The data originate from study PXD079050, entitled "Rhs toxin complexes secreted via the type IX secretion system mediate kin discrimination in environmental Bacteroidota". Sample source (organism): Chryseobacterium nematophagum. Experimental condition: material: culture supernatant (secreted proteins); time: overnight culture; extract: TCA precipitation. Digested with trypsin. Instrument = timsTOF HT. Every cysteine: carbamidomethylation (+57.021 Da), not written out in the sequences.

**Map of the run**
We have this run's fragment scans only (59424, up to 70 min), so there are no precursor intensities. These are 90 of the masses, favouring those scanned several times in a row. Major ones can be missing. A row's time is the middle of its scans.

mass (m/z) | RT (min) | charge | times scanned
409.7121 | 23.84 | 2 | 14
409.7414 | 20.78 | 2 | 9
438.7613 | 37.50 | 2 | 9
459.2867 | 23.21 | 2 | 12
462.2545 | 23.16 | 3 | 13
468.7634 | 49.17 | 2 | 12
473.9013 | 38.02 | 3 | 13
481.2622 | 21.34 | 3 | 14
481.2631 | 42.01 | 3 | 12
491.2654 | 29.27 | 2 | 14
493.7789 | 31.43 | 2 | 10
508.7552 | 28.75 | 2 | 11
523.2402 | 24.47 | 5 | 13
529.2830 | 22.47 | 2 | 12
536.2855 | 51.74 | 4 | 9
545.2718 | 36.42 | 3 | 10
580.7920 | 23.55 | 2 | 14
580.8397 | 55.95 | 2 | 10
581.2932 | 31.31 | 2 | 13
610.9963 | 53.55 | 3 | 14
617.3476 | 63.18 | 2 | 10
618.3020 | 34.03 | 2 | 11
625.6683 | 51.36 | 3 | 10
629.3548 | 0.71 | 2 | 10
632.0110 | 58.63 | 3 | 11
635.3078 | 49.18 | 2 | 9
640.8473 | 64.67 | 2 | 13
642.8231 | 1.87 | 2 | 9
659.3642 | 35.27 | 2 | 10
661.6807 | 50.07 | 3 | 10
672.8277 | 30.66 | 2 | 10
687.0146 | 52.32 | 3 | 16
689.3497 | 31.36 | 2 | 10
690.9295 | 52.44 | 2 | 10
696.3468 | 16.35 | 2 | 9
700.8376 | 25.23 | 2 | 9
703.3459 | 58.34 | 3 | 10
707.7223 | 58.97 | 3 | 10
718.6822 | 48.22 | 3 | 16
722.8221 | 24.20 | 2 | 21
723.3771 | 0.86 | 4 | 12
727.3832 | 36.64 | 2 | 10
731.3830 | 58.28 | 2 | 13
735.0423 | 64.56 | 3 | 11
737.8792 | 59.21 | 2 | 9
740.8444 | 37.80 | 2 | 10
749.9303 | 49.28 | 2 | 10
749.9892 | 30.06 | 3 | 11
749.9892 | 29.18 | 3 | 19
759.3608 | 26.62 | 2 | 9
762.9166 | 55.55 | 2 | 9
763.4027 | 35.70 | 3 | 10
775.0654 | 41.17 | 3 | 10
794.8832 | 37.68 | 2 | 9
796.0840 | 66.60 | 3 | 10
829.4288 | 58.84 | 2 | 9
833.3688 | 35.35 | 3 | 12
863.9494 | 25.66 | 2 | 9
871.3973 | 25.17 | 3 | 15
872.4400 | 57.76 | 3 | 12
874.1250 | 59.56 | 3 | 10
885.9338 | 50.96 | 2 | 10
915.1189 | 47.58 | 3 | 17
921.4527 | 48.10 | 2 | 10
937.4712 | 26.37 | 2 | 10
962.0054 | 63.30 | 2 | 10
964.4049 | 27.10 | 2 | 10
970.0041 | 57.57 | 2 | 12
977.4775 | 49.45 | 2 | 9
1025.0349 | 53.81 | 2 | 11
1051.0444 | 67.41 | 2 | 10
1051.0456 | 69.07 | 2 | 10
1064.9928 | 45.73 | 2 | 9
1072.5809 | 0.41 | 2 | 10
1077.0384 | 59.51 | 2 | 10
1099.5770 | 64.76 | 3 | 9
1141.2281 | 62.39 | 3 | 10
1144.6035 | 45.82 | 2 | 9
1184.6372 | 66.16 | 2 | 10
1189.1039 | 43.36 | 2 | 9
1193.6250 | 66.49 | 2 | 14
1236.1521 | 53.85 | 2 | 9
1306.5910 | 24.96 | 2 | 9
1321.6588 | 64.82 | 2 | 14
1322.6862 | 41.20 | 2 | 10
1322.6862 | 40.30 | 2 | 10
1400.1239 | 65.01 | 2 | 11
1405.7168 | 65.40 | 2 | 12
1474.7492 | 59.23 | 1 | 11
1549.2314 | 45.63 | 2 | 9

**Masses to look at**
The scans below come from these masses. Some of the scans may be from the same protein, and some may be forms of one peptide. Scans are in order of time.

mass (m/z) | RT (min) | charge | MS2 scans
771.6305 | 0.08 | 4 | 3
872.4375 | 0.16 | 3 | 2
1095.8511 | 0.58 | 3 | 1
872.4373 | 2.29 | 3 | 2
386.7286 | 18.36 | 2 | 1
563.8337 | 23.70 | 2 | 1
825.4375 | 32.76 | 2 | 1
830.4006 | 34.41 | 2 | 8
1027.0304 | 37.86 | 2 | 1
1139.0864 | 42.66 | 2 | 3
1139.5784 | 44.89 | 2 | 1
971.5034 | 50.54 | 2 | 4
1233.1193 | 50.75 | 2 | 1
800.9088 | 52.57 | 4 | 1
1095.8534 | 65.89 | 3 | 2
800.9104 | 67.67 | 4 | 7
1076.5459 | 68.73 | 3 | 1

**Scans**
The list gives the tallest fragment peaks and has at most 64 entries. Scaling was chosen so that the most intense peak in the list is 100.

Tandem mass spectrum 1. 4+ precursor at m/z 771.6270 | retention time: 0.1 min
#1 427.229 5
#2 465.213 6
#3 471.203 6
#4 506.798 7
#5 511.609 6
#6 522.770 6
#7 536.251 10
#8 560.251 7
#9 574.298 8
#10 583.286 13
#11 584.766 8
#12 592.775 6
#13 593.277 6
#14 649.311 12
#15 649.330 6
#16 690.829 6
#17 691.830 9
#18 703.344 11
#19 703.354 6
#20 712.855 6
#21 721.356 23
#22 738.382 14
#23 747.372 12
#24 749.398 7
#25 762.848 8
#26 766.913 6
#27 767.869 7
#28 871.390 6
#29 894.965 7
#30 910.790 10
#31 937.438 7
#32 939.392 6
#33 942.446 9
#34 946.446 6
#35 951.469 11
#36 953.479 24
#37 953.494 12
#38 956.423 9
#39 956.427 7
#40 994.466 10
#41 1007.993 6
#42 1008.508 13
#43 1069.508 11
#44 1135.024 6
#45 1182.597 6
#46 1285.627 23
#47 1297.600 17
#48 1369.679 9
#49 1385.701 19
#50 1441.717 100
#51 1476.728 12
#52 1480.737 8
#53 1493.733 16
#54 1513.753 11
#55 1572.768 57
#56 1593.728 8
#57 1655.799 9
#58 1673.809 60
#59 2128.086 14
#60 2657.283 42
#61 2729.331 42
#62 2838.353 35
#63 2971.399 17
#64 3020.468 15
Fragment ions: 574.30 = y4+, 703.35 = y5+ +E, 953.49 = y7+ +HI, 1285.63 = y11+, 1441.72 = y13+ +GV, 721.36 = y13++, 1572.77 = y14+ +M, 1673.81 = y15+ +T, 951.47 = y17++ +DL, 1007.99 = y18++ +I, 2128.09 = y19+ +I, 2657.28 = y24+, 427.23 = b4+, 956.42 = b9+, 1069.51 = b10+ +I, 1182.60 = b11+ +I, 1297.60 = b12+ +D, 649.31 = b12++, 937.44 = b26+++, 712.86 = y13-NH3++, 1655.80 = y15-H2O+, 942.45 = y17-H2O++, 2838.35 = y26-H2O+, 1476.73 = y27-H2O++, 939.39 = b9-NH3+, 583.29 = b11-NH3++, 1493.73 = b14-H2O+, 747.37 = b14-H2O++
Interpretation: LNQAGGDHYIIDLTMGVSSSAHIEYHVR 0.90
Source protein: Replicative DNA helicase (dnaB, A0A3M7TDU1)

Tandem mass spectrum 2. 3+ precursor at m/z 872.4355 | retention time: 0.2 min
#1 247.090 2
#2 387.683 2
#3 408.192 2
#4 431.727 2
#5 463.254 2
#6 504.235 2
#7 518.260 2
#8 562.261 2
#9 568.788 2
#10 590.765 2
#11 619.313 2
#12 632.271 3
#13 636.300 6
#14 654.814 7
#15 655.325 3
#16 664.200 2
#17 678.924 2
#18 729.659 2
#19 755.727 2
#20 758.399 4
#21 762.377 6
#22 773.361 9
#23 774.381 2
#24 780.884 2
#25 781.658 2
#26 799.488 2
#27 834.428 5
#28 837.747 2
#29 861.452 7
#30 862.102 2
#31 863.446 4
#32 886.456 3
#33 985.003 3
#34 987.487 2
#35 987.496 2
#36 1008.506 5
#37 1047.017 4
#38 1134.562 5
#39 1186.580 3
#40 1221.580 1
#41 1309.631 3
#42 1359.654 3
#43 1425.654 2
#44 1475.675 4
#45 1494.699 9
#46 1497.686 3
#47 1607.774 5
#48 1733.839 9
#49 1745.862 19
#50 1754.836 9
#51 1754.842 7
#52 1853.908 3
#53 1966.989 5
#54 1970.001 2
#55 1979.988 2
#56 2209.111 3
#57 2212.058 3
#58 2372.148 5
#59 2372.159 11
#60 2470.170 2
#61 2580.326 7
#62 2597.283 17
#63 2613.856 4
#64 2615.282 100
Fragment ions: 636.30 = y5+, 773.36 = y6+ +H, 886.46 = y7+ +I, 987.50 = y8+ +T, 1134.56 = y9+ +F, 1221.58 = y10+ +S, 654.81 = y11++ +S, 1494.70 = y13+ +AD, 1607.77 = y14+ +L, 1754.84 = y15+ +F, 1853.91 = y16+ +V, 1966.99 = y17+ +L, 2209.11 = y19+ +NQ, 2372.16 = y20+ +Y, 1186.58 = y20++, 762.38 = b6+, 861.45 = b7+ +V, 1008.51 = b8+ +F, 1979.99 = b17+, 2212.06 = b19+ +MT, 632.27 = b5-NH3+, 1047.02 = b18-H2O++, 2615.28 = prec+
Interpretation: DKYNQLVFLADSSFTIHMTQEK 0.99
Source protein: Peptide chain release factor 3 (prfC, A0A3M7TKR2)

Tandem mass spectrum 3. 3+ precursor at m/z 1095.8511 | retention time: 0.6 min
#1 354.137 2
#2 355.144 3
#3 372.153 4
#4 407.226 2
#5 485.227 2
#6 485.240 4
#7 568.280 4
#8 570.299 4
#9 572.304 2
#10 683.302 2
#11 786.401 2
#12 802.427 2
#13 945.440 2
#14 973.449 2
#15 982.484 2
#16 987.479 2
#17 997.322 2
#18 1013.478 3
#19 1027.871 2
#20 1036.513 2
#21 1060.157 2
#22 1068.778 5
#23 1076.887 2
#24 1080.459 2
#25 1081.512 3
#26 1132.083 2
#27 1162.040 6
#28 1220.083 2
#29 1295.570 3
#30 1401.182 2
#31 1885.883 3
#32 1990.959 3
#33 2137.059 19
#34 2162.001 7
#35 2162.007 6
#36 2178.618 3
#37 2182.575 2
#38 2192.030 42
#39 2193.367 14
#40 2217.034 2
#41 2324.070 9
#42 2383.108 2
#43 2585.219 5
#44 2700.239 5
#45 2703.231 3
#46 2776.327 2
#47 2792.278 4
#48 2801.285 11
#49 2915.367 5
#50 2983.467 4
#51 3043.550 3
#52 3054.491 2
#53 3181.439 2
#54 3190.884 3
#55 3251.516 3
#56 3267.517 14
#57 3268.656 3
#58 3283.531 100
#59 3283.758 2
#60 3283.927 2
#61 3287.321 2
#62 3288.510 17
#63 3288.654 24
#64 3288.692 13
Fragment ions: 407.23 = y3+ +PYK, 570.30 = y4+ +Y, 1295.57 = y10+, 2162.00 = y18+, 1081.51 = y18++, 2585.22 = y21+ +FIY, 2700.24 = y22+ +D, 2801.29 = y23+ +T, 372.15 = b3+ +ENQ, 485.24 = b4+ +I, 1990.96 = b17+, 354.14 = b3-H2O+, 568.28 = b5-H2O+, 683.30 = b6-H2O+, 987.48 = b17-NH3++, 2217.03 = b19-NH3+
Interpretation: ENQITDFIYATHPFDVVGWDGYFYPYK 0.90
Source protein: Homogentisate 1,2-dioxygenase (D1632_15070, A0A3M7L9I7)

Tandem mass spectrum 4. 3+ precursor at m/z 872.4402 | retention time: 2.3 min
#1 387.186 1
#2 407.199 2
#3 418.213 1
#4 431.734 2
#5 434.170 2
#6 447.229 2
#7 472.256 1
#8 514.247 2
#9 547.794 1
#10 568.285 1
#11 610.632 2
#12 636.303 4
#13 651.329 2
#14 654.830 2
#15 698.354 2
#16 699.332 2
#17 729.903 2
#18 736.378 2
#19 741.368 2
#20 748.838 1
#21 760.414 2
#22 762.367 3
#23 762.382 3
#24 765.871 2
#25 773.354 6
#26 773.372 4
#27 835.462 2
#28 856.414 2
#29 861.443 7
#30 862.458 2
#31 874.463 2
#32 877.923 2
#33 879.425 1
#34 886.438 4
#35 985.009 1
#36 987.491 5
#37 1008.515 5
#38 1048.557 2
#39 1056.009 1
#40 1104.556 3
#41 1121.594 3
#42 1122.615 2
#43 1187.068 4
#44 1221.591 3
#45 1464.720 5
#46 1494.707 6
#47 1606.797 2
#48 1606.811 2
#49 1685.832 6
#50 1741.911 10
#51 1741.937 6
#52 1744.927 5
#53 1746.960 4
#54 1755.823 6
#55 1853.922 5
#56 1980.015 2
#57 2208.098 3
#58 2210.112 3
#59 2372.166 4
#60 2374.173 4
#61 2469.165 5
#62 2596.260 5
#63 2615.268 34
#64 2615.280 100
The same precursor as scan 2, but 2 min later. Recurring here: scan 2's y5+, y6+, y7+, y8+, y10+, y13+, y16+ and y20+.
Fragment ions: 636.30 = y5+, 773.35 = y6+ +H, 387.19 = y6++, 886.44 = y7+ +I, 987.49 = y8+ +T, 1221.59 = y10+ +SF, 1494.71 = y13+ +ADS, 877.92 = y15++ +FL, 1853.92 = y16+ +V, 2372.17 = y20+, 407.20 = b3+ +DKY, 762.38 = b6+ +NQL, 861.44 = b7+ +V, 1008.52 = b8+ +F, 1121.59 = b9+ +L, 741.37 = b13++, 1980.02 = b17+, 1056.01 = b18++ +M, 2469.17 = b21+ +TQE, 1104.56 = b9-NH3+, 1464.72 = b13-NH3+, 856.41 = b15-H2O++, 2615.28 = prec+
Interpretation: DKYNQLVFLADSSFTIHMTQEK 0.99
Source protein: Peptide chain release factor 3 (prfC, A0A3M7TKR2)

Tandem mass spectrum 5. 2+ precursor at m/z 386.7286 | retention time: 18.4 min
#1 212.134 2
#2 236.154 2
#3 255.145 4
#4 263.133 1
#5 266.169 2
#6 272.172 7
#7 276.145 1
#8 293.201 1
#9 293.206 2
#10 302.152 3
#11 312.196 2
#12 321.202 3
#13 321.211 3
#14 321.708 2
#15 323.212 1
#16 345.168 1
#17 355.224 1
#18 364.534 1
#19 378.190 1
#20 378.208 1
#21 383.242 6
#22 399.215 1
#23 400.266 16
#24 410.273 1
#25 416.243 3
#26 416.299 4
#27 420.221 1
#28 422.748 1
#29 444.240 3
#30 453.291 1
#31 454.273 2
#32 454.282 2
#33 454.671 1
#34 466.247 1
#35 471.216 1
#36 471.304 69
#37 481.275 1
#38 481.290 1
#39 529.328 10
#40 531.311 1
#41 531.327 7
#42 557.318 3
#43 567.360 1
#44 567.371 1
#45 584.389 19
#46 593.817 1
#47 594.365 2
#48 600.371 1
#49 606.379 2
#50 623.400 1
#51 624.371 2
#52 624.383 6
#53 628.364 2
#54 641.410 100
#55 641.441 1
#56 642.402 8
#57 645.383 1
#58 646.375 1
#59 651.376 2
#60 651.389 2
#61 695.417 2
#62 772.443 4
Fragment ions: 272.17 = y2+ +PR, 400.27 = y3+ +K, 471.30 = y4+ +A, 236.15 = y4++, 584.39 = y5+ +L, 641.41 = y6+ +G, 321.21 = y6++, 302.15 = b3+ +MGL, 255.15 = y2-NH3+, 383.24 = y3-NH3+, 453.29 = y4-H2O+, 454.27 = y4-NH3+, 567.36 = y5-NH3+, 624.38 = y6-NH3+, 410.27 = LAKP internal
Interpretation: MGLAKPR 0.99
Source protein: Homogentisate 1,2-dioxygenase (D1632_15070, A0A3M7L9I7)

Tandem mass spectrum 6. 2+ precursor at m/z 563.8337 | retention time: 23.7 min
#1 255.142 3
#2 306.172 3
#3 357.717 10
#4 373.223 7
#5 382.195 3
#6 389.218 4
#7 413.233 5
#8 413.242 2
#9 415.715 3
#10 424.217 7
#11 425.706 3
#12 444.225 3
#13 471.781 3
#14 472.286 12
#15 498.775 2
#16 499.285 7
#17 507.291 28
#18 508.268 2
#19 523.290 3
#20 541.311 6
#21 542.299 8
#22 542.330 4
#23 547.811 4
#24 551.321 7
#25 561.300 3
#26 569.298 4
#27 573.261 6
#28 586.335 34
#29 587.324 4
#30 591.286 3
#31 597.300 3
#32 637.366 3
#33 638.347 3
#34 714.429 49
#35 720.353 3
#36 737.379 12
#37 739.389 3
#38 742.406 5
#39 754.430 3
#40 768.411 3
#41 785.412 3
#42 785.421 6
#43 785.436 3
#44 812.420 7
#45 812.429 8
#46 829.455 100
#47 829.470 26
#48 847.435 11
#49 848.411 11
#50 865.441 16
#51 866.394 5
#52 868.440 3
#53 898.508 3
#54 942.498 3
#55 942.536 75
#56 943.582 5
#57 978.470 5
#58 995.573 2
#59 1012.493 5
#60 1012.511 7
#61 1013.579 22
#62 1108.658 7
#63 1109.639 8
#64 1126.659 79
Fragment ions: 373.22 = y3+ +TPR, 472.29 = y4+ +V, 586.34 = y5+ +N, 714.43 = y6+ +K, 357.72 = y6++, 829.46 = y7+ +D, 942.54 = y8+ +I, 471.78 = y8++, 1013.58 = y9+ +A, 507.29 = y9++, 413.24 = b4+, 255.14 = y2-NH3+, 569.30 = y5-NH3+, 812.43 = y7-NH3+, 995.57 = y9-H2O+, 498.78 = y9-NH3++, 637.37 = b6-H2O+, 638.35 = b6-NH3+, 1126.66 = prec+
Interpretation: IAIDKNVTPR 0.99
Source protein: Homogentisate 1,2-dioxygenase (D1632_15070, A0A3M7L9I7)
Another precursor seems to contribute: IFQGEKFEK (2+, m/z 563.30): 389.22 = b3+, 551.32 = y4+, 865.44 = y7+, 1012.51 = y8+

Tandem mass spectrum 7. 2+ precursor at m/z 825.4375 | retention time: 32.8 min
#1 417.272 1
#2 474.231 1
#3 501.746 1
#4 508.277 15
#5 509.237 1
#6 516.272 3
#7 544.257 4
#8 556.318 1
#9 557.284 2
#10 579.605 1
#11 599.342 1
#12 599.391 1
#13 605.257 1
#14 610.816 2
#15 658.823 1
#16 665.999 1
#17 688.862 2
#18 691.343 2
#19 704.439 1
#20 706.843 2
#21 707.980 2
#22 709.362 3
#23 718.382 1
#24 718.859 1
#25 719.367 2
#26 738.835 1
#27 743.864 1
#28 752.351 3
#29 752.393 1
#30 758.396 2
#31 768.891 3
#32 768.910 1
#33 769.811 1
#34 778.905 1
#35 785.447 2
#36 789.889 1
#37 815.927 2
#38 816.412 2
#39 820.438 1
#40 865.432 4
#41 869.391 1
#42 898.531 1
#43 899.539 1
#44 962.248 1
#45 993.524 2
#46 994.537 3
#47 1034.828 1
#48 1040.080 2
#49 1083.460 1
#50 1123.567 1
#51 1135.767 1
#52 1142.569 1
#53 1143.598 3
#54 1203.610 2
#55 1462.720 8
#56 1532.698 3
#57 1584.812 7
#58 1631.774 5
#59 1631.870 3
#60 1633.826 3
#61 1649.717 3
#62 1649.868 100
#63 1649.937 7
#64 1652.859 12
Fragment ions: 508.28 = y4+, 752.35 = y6+ +ED, 865.43 = y7+ +I, 993.52 = y8+ +K, 718.38 = y12++, 768.89 = y13++ +T, 544.26 = b5+, 785.45 = b7+ +LK, 898.53 = b8+ +I, 752.39 = b13++, 709.36 = y12-H2O++, 743.86 = b13-NH3++, 516.27 = a5+, 1649.87 = prec+, 899.54 = b8+ 13C
Interpretation: ITEEALKIEDPTYK 0.99
Source protein: Homogentisate 1,2-dioxygenase (D1632_15070, A0A3M7L9I7)

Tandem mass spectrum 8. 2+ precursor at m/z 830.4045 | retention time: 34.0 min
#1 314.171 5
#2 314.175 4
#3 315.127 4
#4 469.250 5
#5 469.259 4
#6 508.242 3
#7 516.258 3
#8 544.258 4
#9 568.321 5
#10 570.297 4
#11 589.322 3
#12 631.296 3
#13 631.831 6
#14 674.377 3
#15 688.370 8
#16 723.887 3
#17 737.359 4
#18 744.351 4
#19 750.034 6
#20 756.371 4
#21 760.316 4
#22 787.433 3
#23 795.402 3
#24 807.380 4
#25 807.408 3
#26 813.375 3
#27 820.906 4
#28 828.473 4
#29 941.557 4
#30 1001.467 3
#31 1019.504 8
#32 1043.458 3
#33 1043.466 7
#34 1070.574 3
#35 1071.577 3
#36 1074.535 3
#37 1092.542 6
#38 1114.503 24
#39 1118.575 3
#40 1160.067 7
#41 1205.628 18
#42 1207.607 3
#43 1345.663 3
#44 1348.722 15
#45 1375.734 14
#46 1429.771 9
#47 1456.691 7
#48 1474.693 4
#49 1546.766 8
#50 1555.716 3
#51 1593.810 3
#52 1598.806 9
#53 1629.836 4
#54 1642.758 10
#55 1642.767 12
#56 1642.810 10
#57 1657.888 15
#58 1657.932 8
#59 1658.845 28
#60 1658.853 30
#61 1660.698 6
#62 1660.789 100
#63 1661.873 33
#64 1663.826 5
Fragment ions: 469.25 = y4+, 568.32 = y5+ +V, 828.47 = y7+ +LF, 941.56 = y8+ +L, 1345.66 = y11+ +CDE, 1474.69 = y12+ +E, 315.13 = b3+ +NAE, 1456.69 = y12-H2O+
Interpretation: NAECDELLFVHQGK 0.90
Source protein: Homogentisate 1,2-dioxygenase (D1632_15070, A0A3M7L9I7)

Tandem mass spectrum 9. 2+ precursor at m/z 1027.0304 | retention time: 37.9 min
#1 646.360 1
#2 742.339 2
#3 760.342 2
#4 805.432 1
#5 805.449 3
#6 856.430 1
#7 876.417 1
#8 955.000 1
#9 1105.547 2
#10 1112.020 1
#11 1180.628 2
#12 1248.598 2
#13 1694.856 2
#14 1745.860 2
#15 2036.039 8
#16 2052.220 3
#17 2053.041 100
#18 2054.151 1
Fragment ions: 805.45 = y7+, 1180.63 = y10+ +IFD, 1694.86 = y15+, 955.00 = y17++ +IT, 760.34 = b8+, 1248.60 = b12+, 742.34 = b8-H2O+, 2053.04 = prec+
Interpretation: SGITENGTIIFDTTDNKVK 0.90
Source protein: Uncharacterized protein (D1632_15935, A0A3M7L8H2)

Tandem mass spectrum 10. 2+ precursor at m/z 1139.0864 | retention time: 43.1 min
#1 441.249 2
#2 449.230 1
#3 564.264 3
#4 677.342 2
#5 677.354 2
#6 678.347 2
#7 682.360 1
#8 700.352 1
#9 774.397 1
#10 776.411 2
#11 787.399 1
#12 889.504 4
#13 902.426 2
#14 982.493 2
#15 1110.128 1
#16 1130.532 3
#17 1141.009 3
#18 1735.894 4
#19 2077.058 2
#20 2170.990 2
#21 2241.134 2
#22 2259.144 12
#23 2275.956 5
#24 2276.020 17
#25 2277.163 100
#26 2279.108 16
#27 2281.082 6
Fragment ions: 564.26 = y5+, 677.34 = y6+ +L, 776.41 = y7+ +V, 889.50 = y8+ +L, 982.49 = y20++, 2077.06 = y21+ +I, 700.35 = b8+, 787.40 = b9+ +S, 902.43 = b10+ +D, 682.36 = b8-H2O+, 2277.16 = prec+
Interpretation: TVIGSNGASDTTNGILVLSDTNK 0.90
Source protein: Uncharacterized protein (D1632_15935, A0A3M7L8H2)

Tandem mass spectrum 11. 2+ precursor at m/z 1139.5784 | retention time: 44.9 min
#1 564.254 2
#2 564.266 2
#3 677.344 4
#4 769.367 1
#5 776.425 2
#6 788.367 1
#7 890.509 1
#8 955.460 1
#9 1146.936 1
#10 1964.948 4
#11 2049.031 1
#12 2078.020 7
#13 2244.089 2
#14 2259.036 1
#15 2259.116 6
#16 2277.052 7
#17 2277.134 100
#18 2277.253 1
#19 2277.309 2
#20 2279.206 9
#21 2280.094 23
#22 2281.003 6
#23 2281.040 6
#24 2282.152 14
Relative to scan 10, this peptide measures about 0.98 Da heavier. Recurring here: that scan's y5+, y6+ and y7+. Shifted by that mass: scan 10's b9+ to 788.37, y21+ to 2078.02.
Fragment ions: 564.27 = y5+, 677.34 = y6+ +L, 776.43 = y7+ +V, 1964.95 = y20+, 2078.02 = y21+ +I, 788.37 = b9+
Interpretation: TVIGSN(deam)GASDTTNGILVLSDTNK 0.60 / TVIGSNGASDTTN(deam)GILVLSDTNK 0.20
Source protein: Uncharacterized protein (D1632_15935, A0A3M7L8H2), if the peptide is right

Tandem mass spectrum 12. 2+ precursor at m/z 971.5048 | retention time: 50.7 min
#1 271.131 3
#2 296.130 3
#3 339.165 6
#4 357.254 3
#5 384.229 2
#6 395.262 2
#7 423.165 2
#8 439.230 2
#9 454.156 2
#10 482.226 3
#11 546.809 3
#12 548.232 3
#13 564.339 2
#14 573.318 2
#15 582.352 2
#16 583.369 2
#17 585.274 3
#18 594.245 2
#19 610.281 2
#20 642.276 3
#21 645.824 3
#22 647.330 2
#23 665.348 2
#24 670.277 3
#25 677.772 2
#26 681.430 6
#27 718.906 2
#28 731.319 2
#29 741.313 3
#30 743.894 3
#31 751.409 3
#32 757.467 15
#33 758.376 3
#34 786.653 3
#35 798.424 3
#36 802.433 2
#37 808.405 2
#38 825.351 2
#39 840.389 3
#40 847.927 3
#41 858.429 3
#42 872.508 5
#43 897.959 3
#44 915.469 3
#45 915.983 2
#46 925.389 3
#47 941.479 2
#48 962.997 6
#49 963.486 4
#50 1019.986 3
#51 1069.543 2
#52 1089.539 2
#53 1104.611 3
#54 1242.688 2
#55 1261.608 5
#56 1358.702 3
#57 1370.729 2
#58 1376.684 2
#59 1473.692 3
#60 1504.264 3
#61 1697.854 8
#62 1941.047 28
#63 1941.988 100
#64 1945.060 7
Fragment ions: 357.25 = y3+ +PLK, 757.47 = y6+ +PFR, 872.51 = y7+ +D, 897.96 = y15++, 670.28 = b5+, 741.31 = b6+ +A, 840.39 = b7+ +V, 963.00 = prec-NH3++, 1941.99 = prec+
Interpretation: FTEEYAVMVDPFRPLK 0.90
Source protein: Homogentisate 1,2-dioxygenase (D1632_15070, A0A3M7L9I7)

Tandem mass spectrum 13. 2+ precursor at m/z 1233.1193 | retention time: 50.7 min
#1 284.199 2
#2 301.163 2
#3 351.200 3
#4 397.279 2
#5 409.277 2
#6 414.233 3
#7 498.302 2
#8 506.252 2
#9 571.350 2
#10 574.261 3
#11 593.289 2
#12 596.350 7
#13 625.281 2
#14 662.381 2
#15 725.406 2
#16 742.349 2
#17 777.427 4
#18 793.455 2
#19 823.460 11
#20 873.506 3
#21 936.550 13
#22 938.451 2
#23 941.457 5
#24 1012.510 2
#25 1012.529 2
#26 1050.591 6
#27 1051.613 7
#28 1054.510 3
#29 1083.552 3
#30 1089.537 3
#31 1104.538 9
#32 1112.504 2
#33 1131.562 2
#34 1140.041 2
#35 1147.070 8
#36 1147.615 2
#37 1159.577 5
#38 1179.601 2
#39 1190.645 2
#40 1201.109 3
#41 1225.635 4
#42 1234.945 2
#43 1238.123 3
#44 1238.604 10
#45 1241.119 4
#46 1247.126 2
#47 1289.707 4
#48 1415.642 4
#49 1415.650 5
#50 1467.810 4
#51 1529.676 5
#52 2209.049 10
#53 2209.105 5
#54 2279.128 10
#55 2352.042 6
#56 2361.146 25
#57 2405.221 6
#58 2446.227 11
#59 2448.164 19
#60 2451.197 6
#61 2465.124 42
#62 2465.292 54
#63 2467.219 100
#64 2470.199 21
Fragment ions: 742.35 = y6+, 1415.64 = y13+, 1529.68 = y14+ +N, 1104.54 = y20++, 596.35 = b6+, 823.46 = b8+ +NI, 936.55 = b9+ +I, 1050.59 = b10+ +N, 1289.71 = b13+ +PAA, 1112.50 = y10-CH4SO+, 1201.11 = prec-CH4SO++
Interpretation: VASPQLNIINPAAGMM(ox)VYDTTSR 0.45 / VASPQLNIINPAAGM(ox)MVYDTTSR 0.45
Source protein: Uncharacterized protein (D1632_15935, A0A3M7L8H2)

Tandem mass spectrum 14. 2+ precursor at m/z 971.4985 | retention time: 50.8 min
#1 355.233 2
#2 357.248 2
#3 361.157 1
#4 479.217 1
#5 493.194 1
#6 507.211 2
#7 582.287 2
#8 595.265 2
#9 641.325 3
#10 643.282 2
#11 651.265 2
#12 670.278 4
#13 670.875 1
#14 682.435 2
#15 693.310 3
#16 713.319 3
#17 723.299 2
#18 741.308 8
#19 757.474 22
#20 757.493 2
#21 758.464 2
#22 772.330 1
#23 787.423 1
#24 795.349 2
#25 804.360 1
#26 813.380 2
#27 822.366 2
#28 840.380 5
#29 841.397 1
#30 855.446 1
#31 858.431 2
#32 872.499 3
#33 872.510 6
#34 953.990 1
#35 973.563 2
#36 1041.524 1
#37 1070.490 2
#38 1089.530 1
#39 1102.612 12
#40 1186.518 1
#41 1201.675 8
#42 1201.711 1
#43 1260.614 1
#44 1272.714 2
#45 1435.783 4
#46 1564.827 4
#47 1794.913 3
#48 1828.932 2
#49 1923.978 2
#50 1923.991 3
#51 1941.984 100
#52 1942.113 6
Same precursor as scan 12 and at about the same time. The peaks in common include that scan's b5+, b6+, b7+, y3+, y6+ and y7+.
Fragment ions: 357.25 = y3+ +PLK, 757.47 = y6+ +PFR, 872.50 = y7+ +D, 1102.61 = y9+ +MV, 1201.68 = y10+ +V, 1272.71 = y11+ +A, 1435.78 = y12+ +Y, 1564.83 = y13+ +E, 1794.91 = y15+ +TE, 507.21 = b4+, 670.28 = b5+ +Y, 741.31 = b6+ +A, 840.38 = b7+ +V, 1070.49 = b9+ +MV, 723.30 = b6-H2O+, 822.37 = b7-H2O+, 479.22 = a4+, 713.32 = a6+, 1941.98 = prec+, 493.19 = EEYA internal
Interpretation: FTEEYAVMVDPFRPLK 0.99
Source protein: Homogentisate 1,2-dioxygenase (D1632_15070, A0A3M7L9I7)

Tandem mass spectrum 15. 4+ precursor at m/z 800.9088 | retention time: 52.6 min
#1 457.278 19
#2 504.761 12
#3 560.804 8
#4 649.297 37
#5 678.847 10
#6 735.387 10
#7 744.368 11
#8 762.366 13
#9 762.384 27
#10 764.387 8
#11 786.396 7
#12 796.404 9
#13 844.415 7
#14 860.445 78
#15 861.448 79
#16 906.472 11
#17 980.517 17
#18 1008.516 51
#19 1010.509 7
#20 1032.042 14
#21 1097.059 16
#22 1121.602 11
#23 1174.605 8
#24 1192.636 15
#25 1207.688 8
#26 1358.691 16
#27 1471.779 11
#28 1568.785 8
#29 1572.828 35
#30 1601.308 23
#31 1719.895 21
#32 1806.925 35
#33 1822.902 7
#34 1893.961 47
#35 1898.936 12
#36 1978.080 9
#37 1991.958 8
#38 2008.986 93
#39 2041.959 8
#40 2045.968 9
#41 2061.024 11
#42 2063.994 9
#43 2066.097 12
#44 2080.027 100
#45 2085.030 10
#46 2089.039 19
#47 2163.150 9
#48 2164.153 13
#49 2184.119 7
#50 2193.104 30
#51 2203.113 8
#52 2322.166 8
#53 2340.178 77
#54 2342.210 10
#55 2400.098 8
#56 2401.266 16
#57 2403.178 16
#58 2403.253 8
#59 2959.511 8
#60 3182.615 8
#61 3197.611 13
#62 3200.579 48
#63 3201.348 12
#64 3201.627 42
Compared with scan 4, the neutral mass is about 585.31 Da heavier. Shared peaks include that scan's b6+, b7+, b8+ and b9+. Shifted by that mass: that scan's y6+ to 1358.69 (y11+ here), y8+ to 1572.83 (y13+ here), y10+ to 1806.93 (y15+ here), y13+ to 2080.03 (y18+ here).
Fragment ions: 457.28 = y4+, 1358.69 = y11+, 1471.78 = y12+ +I, 1572.83 = y13+ +T, 1719.90 = y14+ +F, 860.45 = y14++, 1806.93 = y15+ +S, 1893.96 = y16+ +S, 2008.99 = y17+ +D, 2080.03 = y18+ +A, 2193.10 = y19+ +L, 1097.06 = y19++, 649.30 = b5+, 762.38 = b6+ +L, 861.45 = b7+ +V, 1008.52 = b8+ +F, 504.76 = b8++, 1121.60 = b9+ +L, 1192.64 = b10+ +A, 1991.96 = y17-NH3+, 744.37 = b6-H2O+, 844.42 = b7-NH3+, 980.52 = a8+, 796.40 = prec-H2O++++
Interpretation: DKYNQLVFLADSSFTIHMTQEKFPNVK 0.99
Source protein: Peptide chain release factor 3 (prfC, A0A3M7TKR2)

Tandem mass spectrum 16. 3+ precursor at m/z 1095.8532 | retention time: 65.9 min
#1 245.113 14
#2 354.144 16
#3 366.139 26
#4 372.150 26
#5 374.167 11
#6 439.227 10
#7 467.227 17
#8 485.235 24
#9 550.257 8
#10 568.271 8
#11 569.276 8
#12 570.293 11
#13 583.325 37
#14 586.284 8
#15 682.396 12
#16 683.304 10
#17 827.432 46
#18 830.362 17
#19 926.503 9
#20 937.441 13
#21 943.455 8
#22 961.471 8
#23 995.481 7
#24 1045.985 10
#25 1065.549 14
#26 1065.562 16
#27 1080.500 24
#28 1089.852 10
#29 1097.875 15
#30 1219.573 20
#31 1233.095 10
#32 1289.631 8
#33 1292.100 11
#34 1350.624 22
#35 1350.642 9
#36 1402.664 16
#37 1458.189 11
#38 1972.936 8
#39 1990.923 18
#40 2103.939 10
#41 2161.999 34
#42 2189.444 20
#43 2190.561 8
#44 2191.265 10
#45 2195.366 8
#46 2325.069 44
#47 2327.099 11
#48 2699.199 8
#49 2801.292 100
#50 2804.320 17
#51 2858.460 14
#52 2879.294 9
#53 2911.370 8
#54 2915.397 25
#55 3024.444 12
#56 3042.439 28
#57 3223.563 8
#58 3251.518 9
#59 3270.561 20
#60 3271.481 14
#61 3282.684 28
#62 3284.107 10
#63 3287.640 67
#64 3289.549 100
The same precursor as scan 3, but 65 min later. Recurring here: that scan's b3+, b4+, b17+, y4+, y18+ and y23+.
Fragment ions: 570.29 = y4+, 937.44 = y7+ +GYF, 1045.99 = y17++, 2162.00 = y18+ +A, 2325.07 = y19+ +Y, 1219.57 = y20++ +I, 1350.62 = y22++ +DF, 2801.29 = y23+ +T, 3042.44 = y25+ +QI, 372.15 = b3+ +ENQ, 485.24 = b4+ +I, 586.28 = b5+ +T, 961.47 = b8+ +DFI, 1990.92 = b17+, 2879.29 = b24+, 3024.44 = y25-H2O+, 354.14 = b3-H2O+, 467.23 = b4-H2O+, 568.27 = b5-H2O+, 683.30 = b6-H2O+, 830.36 = b7-H2O+, 943.46 = b8-H2O+, 1972.94 = b17-H2O+, 2699.20 = b23-NH3+, 1089.85 = prec-H2O+++
Interpretation: ENQITDFIYATHPFDVVGWDGYFYPYK 0.99
Source protein: Homogentisate 1,2-dioxygenase (D1632_15070, A0A3M7L9I7)

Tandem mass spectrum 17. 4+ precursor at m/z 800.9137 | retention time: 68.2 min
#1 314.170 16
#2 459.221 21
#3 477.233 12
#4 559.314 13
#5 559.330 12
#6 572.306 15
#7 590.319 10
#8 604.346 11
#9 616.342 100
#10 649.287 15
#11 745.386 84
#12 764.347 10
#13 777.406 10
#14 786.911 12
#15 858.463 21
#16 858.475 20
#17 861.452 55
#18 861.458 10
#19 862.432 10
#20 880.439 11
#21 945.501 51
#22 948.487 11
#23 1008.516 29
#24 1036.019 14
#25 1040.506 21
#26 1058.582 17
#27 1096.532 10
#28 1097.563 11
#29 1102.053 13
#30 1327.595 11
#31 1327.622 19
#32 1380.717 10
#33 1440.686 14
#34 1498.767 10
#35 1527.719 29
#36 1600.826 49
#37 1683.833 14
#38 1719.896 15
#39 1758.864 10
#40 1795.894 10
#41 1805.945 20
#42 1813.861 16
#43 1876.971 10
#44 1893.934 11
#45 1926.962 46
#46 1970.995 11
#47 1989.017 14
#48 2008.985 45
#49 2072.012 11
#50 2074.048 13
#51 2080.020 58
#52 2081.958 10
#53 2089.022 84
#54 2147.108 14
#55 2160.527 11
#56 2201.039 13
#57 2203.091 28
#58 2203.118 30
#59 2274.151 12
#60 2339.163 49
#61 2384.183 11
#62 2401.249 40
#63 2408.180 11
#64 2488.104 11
The same precursor as scan 15, but 16 min later. The peaks in common include that scan's b5+, b7+, b8+, y14+, y16+, y17+ and y18+.
Fragment ions: 604.35 = y5+, 786.91 = y13++, 1719.90 = y14+ +F, 1893.93 = y16+ +SS, 2008.99 = y17+ +D, 2080.02 = y18+ +A, 1040.51 = y18++, 649.29 = b5+, 861.45 = b7+ +LV, 1008.52 = b8+ +F
Interpretation: DKYNQLVFLADSSFTIHMTQEKFPNVK 0.90
Source protein: Peptide chain release factor 3 (prfC, A0A3M7TKR2)
Another precursor seems to contribute: EAIYLEEGHMATISLEGGVDIR (3+, m/z 801.73): 314.17 = b3+, 477.23 = b4+, 590.32 = b5+, 616.34 = y6+, 745.39 = y7+, 858.46 = y8+, 945.50 = y9+, 1058.58 = y10+, 1498.77 = y14+, 1926.96 = y18+, 2203.12 = y20+, 2274.15 = y21+

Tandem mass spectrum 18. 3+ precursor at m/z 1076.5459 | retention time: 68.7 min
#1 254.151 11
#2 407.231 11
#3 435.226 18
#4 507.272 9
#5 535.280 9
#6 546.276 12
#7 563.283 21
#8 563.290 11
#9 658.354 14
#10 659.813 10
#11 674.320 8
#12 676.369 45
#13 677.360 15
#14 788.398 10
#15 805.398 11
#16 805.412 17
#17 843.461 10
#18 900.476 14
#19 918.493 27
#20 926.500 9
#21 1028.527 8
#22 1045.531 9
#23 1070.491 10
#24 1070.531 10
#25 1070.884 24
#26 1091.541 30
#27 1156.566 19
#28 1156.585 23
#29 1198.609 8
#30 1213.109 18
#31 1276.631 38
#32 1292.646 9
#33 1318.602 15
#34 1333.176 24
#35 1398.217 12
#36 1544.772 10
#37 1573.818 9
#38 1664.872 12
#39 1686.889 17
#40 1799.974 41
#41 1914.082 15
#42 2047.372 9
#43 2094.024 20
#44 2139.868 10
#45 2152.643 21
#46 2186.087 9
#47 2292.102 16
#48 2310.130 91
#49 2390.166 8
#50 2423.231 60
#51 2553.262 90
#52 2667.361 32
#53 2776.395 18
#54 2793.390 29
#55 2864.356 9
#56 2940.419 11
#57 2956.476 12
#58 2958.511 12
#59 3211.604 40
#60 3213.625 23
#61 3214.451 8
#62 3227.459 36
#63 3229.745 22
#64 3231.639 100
Fragment ions: 1664.87 = y14+, 1091.54 = y19++, 2310.13 = y20+ +Q, 2423.23 = y21+ +L, 1276.63 = y22++ +E, 1333.18 = y23++ +I, 2793.39 = y24+ +Q, 2956.48 = y25+ +Y, 435.23 = b4+, 563.28 = b5+ +Q, 676.37 = b6+ +I, 805.41 = b7+ +E, 918.49 = b8+ +L, 677.36 = y12-NH3++, 2292.10 = y20-H2O+, 2776.40 = y24-NH3+, 254.15 = b3-H2O+, 658.35 = b6-H2O+, 900.48 = b8-H2O+, 407.23 = a4+, 1070.53 = prec-H2O+++, 1070.88 = prec-NH3+++
Interpretation: GTIYQIELQSDDTVFFVLESHSPIYTPK 0.90
Source protein: Homogentisate 1,2-dioxygenase (D1632_15070, A0A3M7L9I7)

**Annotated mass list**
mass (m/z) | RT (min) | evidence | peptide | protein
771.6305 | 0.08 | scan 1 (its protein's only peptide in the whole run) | LNQAGGDHYIIDLTMGVSSSAHIEYHVR | dnaB (rests on one peptide)
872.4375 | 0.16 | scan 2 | DKYNQLVFLADSSFTIHMTQEK | prfC
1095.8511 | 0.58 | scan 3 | ENQITDFIYATHPFDVVGWDGYFYPYK | Homogentisate 1,2-dioxygenase (A0A3M7L9I7)
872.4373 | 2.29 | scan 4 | DKYNQLVFLADSSFTIHMTQEK | prfC
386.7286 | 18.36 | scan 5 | MGLAKPR | Homogentisate 1,2-dioxygenase (A0A3M7L9I7)
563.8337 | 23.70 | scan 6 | IAIDKNVTPR | Homogentisate 1,2-dioxygenase (A0A3M7L9I7)
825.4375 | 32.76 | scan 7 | ITEEALKIEDPTYK | Homogentisate 1,2-dioxygenase (A0A3M7L9I7)
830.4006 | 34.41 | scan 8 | NAECDELLFVHQGK | Homogentisate 1,2-dioxygenase (A0A3M7L9I7)
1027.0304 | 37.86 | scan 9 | SGITENGTIIFDTTDNKVK | Uncharacterized protein (A0A3M7L8H2)
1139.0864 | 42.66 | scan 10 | TVIGSNGASDTTNGILVLSDTNK | Uncharacterized protein (A0A3M7L8H2)
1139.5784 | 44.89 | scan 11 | TVIGSN(deam)GASDTTNGILVLSDTNK (uncertain) | Uncharacterized protein (A0A3M7L8H2), if the peptide is right
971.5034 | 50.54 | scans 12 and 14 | FTEEYAVMVDPFRPLK | Homogentisate 1,2-dioxygenase (A0A3M7L9I7)
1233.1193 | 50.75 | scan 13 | VASPQLNIINPAAGMM(ox)VYDTTSR (site uncertain) | Uncharacterized protein (A0A3M7L8H2)
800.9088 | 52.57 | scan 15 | DKYNQLVFLADSSFTIHMTQEKFPNVK | prfC
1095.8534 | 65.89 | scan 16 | ENQITDFIYATHPFDVVGWDGYFYPYK | Homogentisate 1,2-dioxygenase (A0A3M7L9I7)
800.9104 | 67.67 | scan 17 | DKYNQLVFLADSSFTIHMTQEKFPNVK | prfC
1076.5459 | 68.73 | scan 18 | GTIYQIELQSDDTVFFVLESHSPIYTPK | Homogentisate 1,2-dioxygenase (A0A3M7L9I7)

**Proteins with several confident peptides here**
- Scans 2, 4, 15 and 17: 2 peptides of Peptide chain release factor 3 (prfC, A0A3M7TKR2). These scans cover residues 495-521 of its 530 residues.
- Scans 3, 5, 6, 7, 8, 12, 14, 16 and 18: 7 peptides of Homogentisate 1,2-dioxygenase (D1632_15070, A0A3M7L9I7). These scans cover residues 64-73, 101-107, 116-129, 152-179, 221-247 and 349-378 of its 383 residues.
- Scans 9, 10 and 13: 3 peptides of Uncharacterized protein (D1632_15935, A0A3M7L8H2). These scans cover residues 55-73, 107-129 and 136-158 of its 173 residues. Scan 11 may belong here too.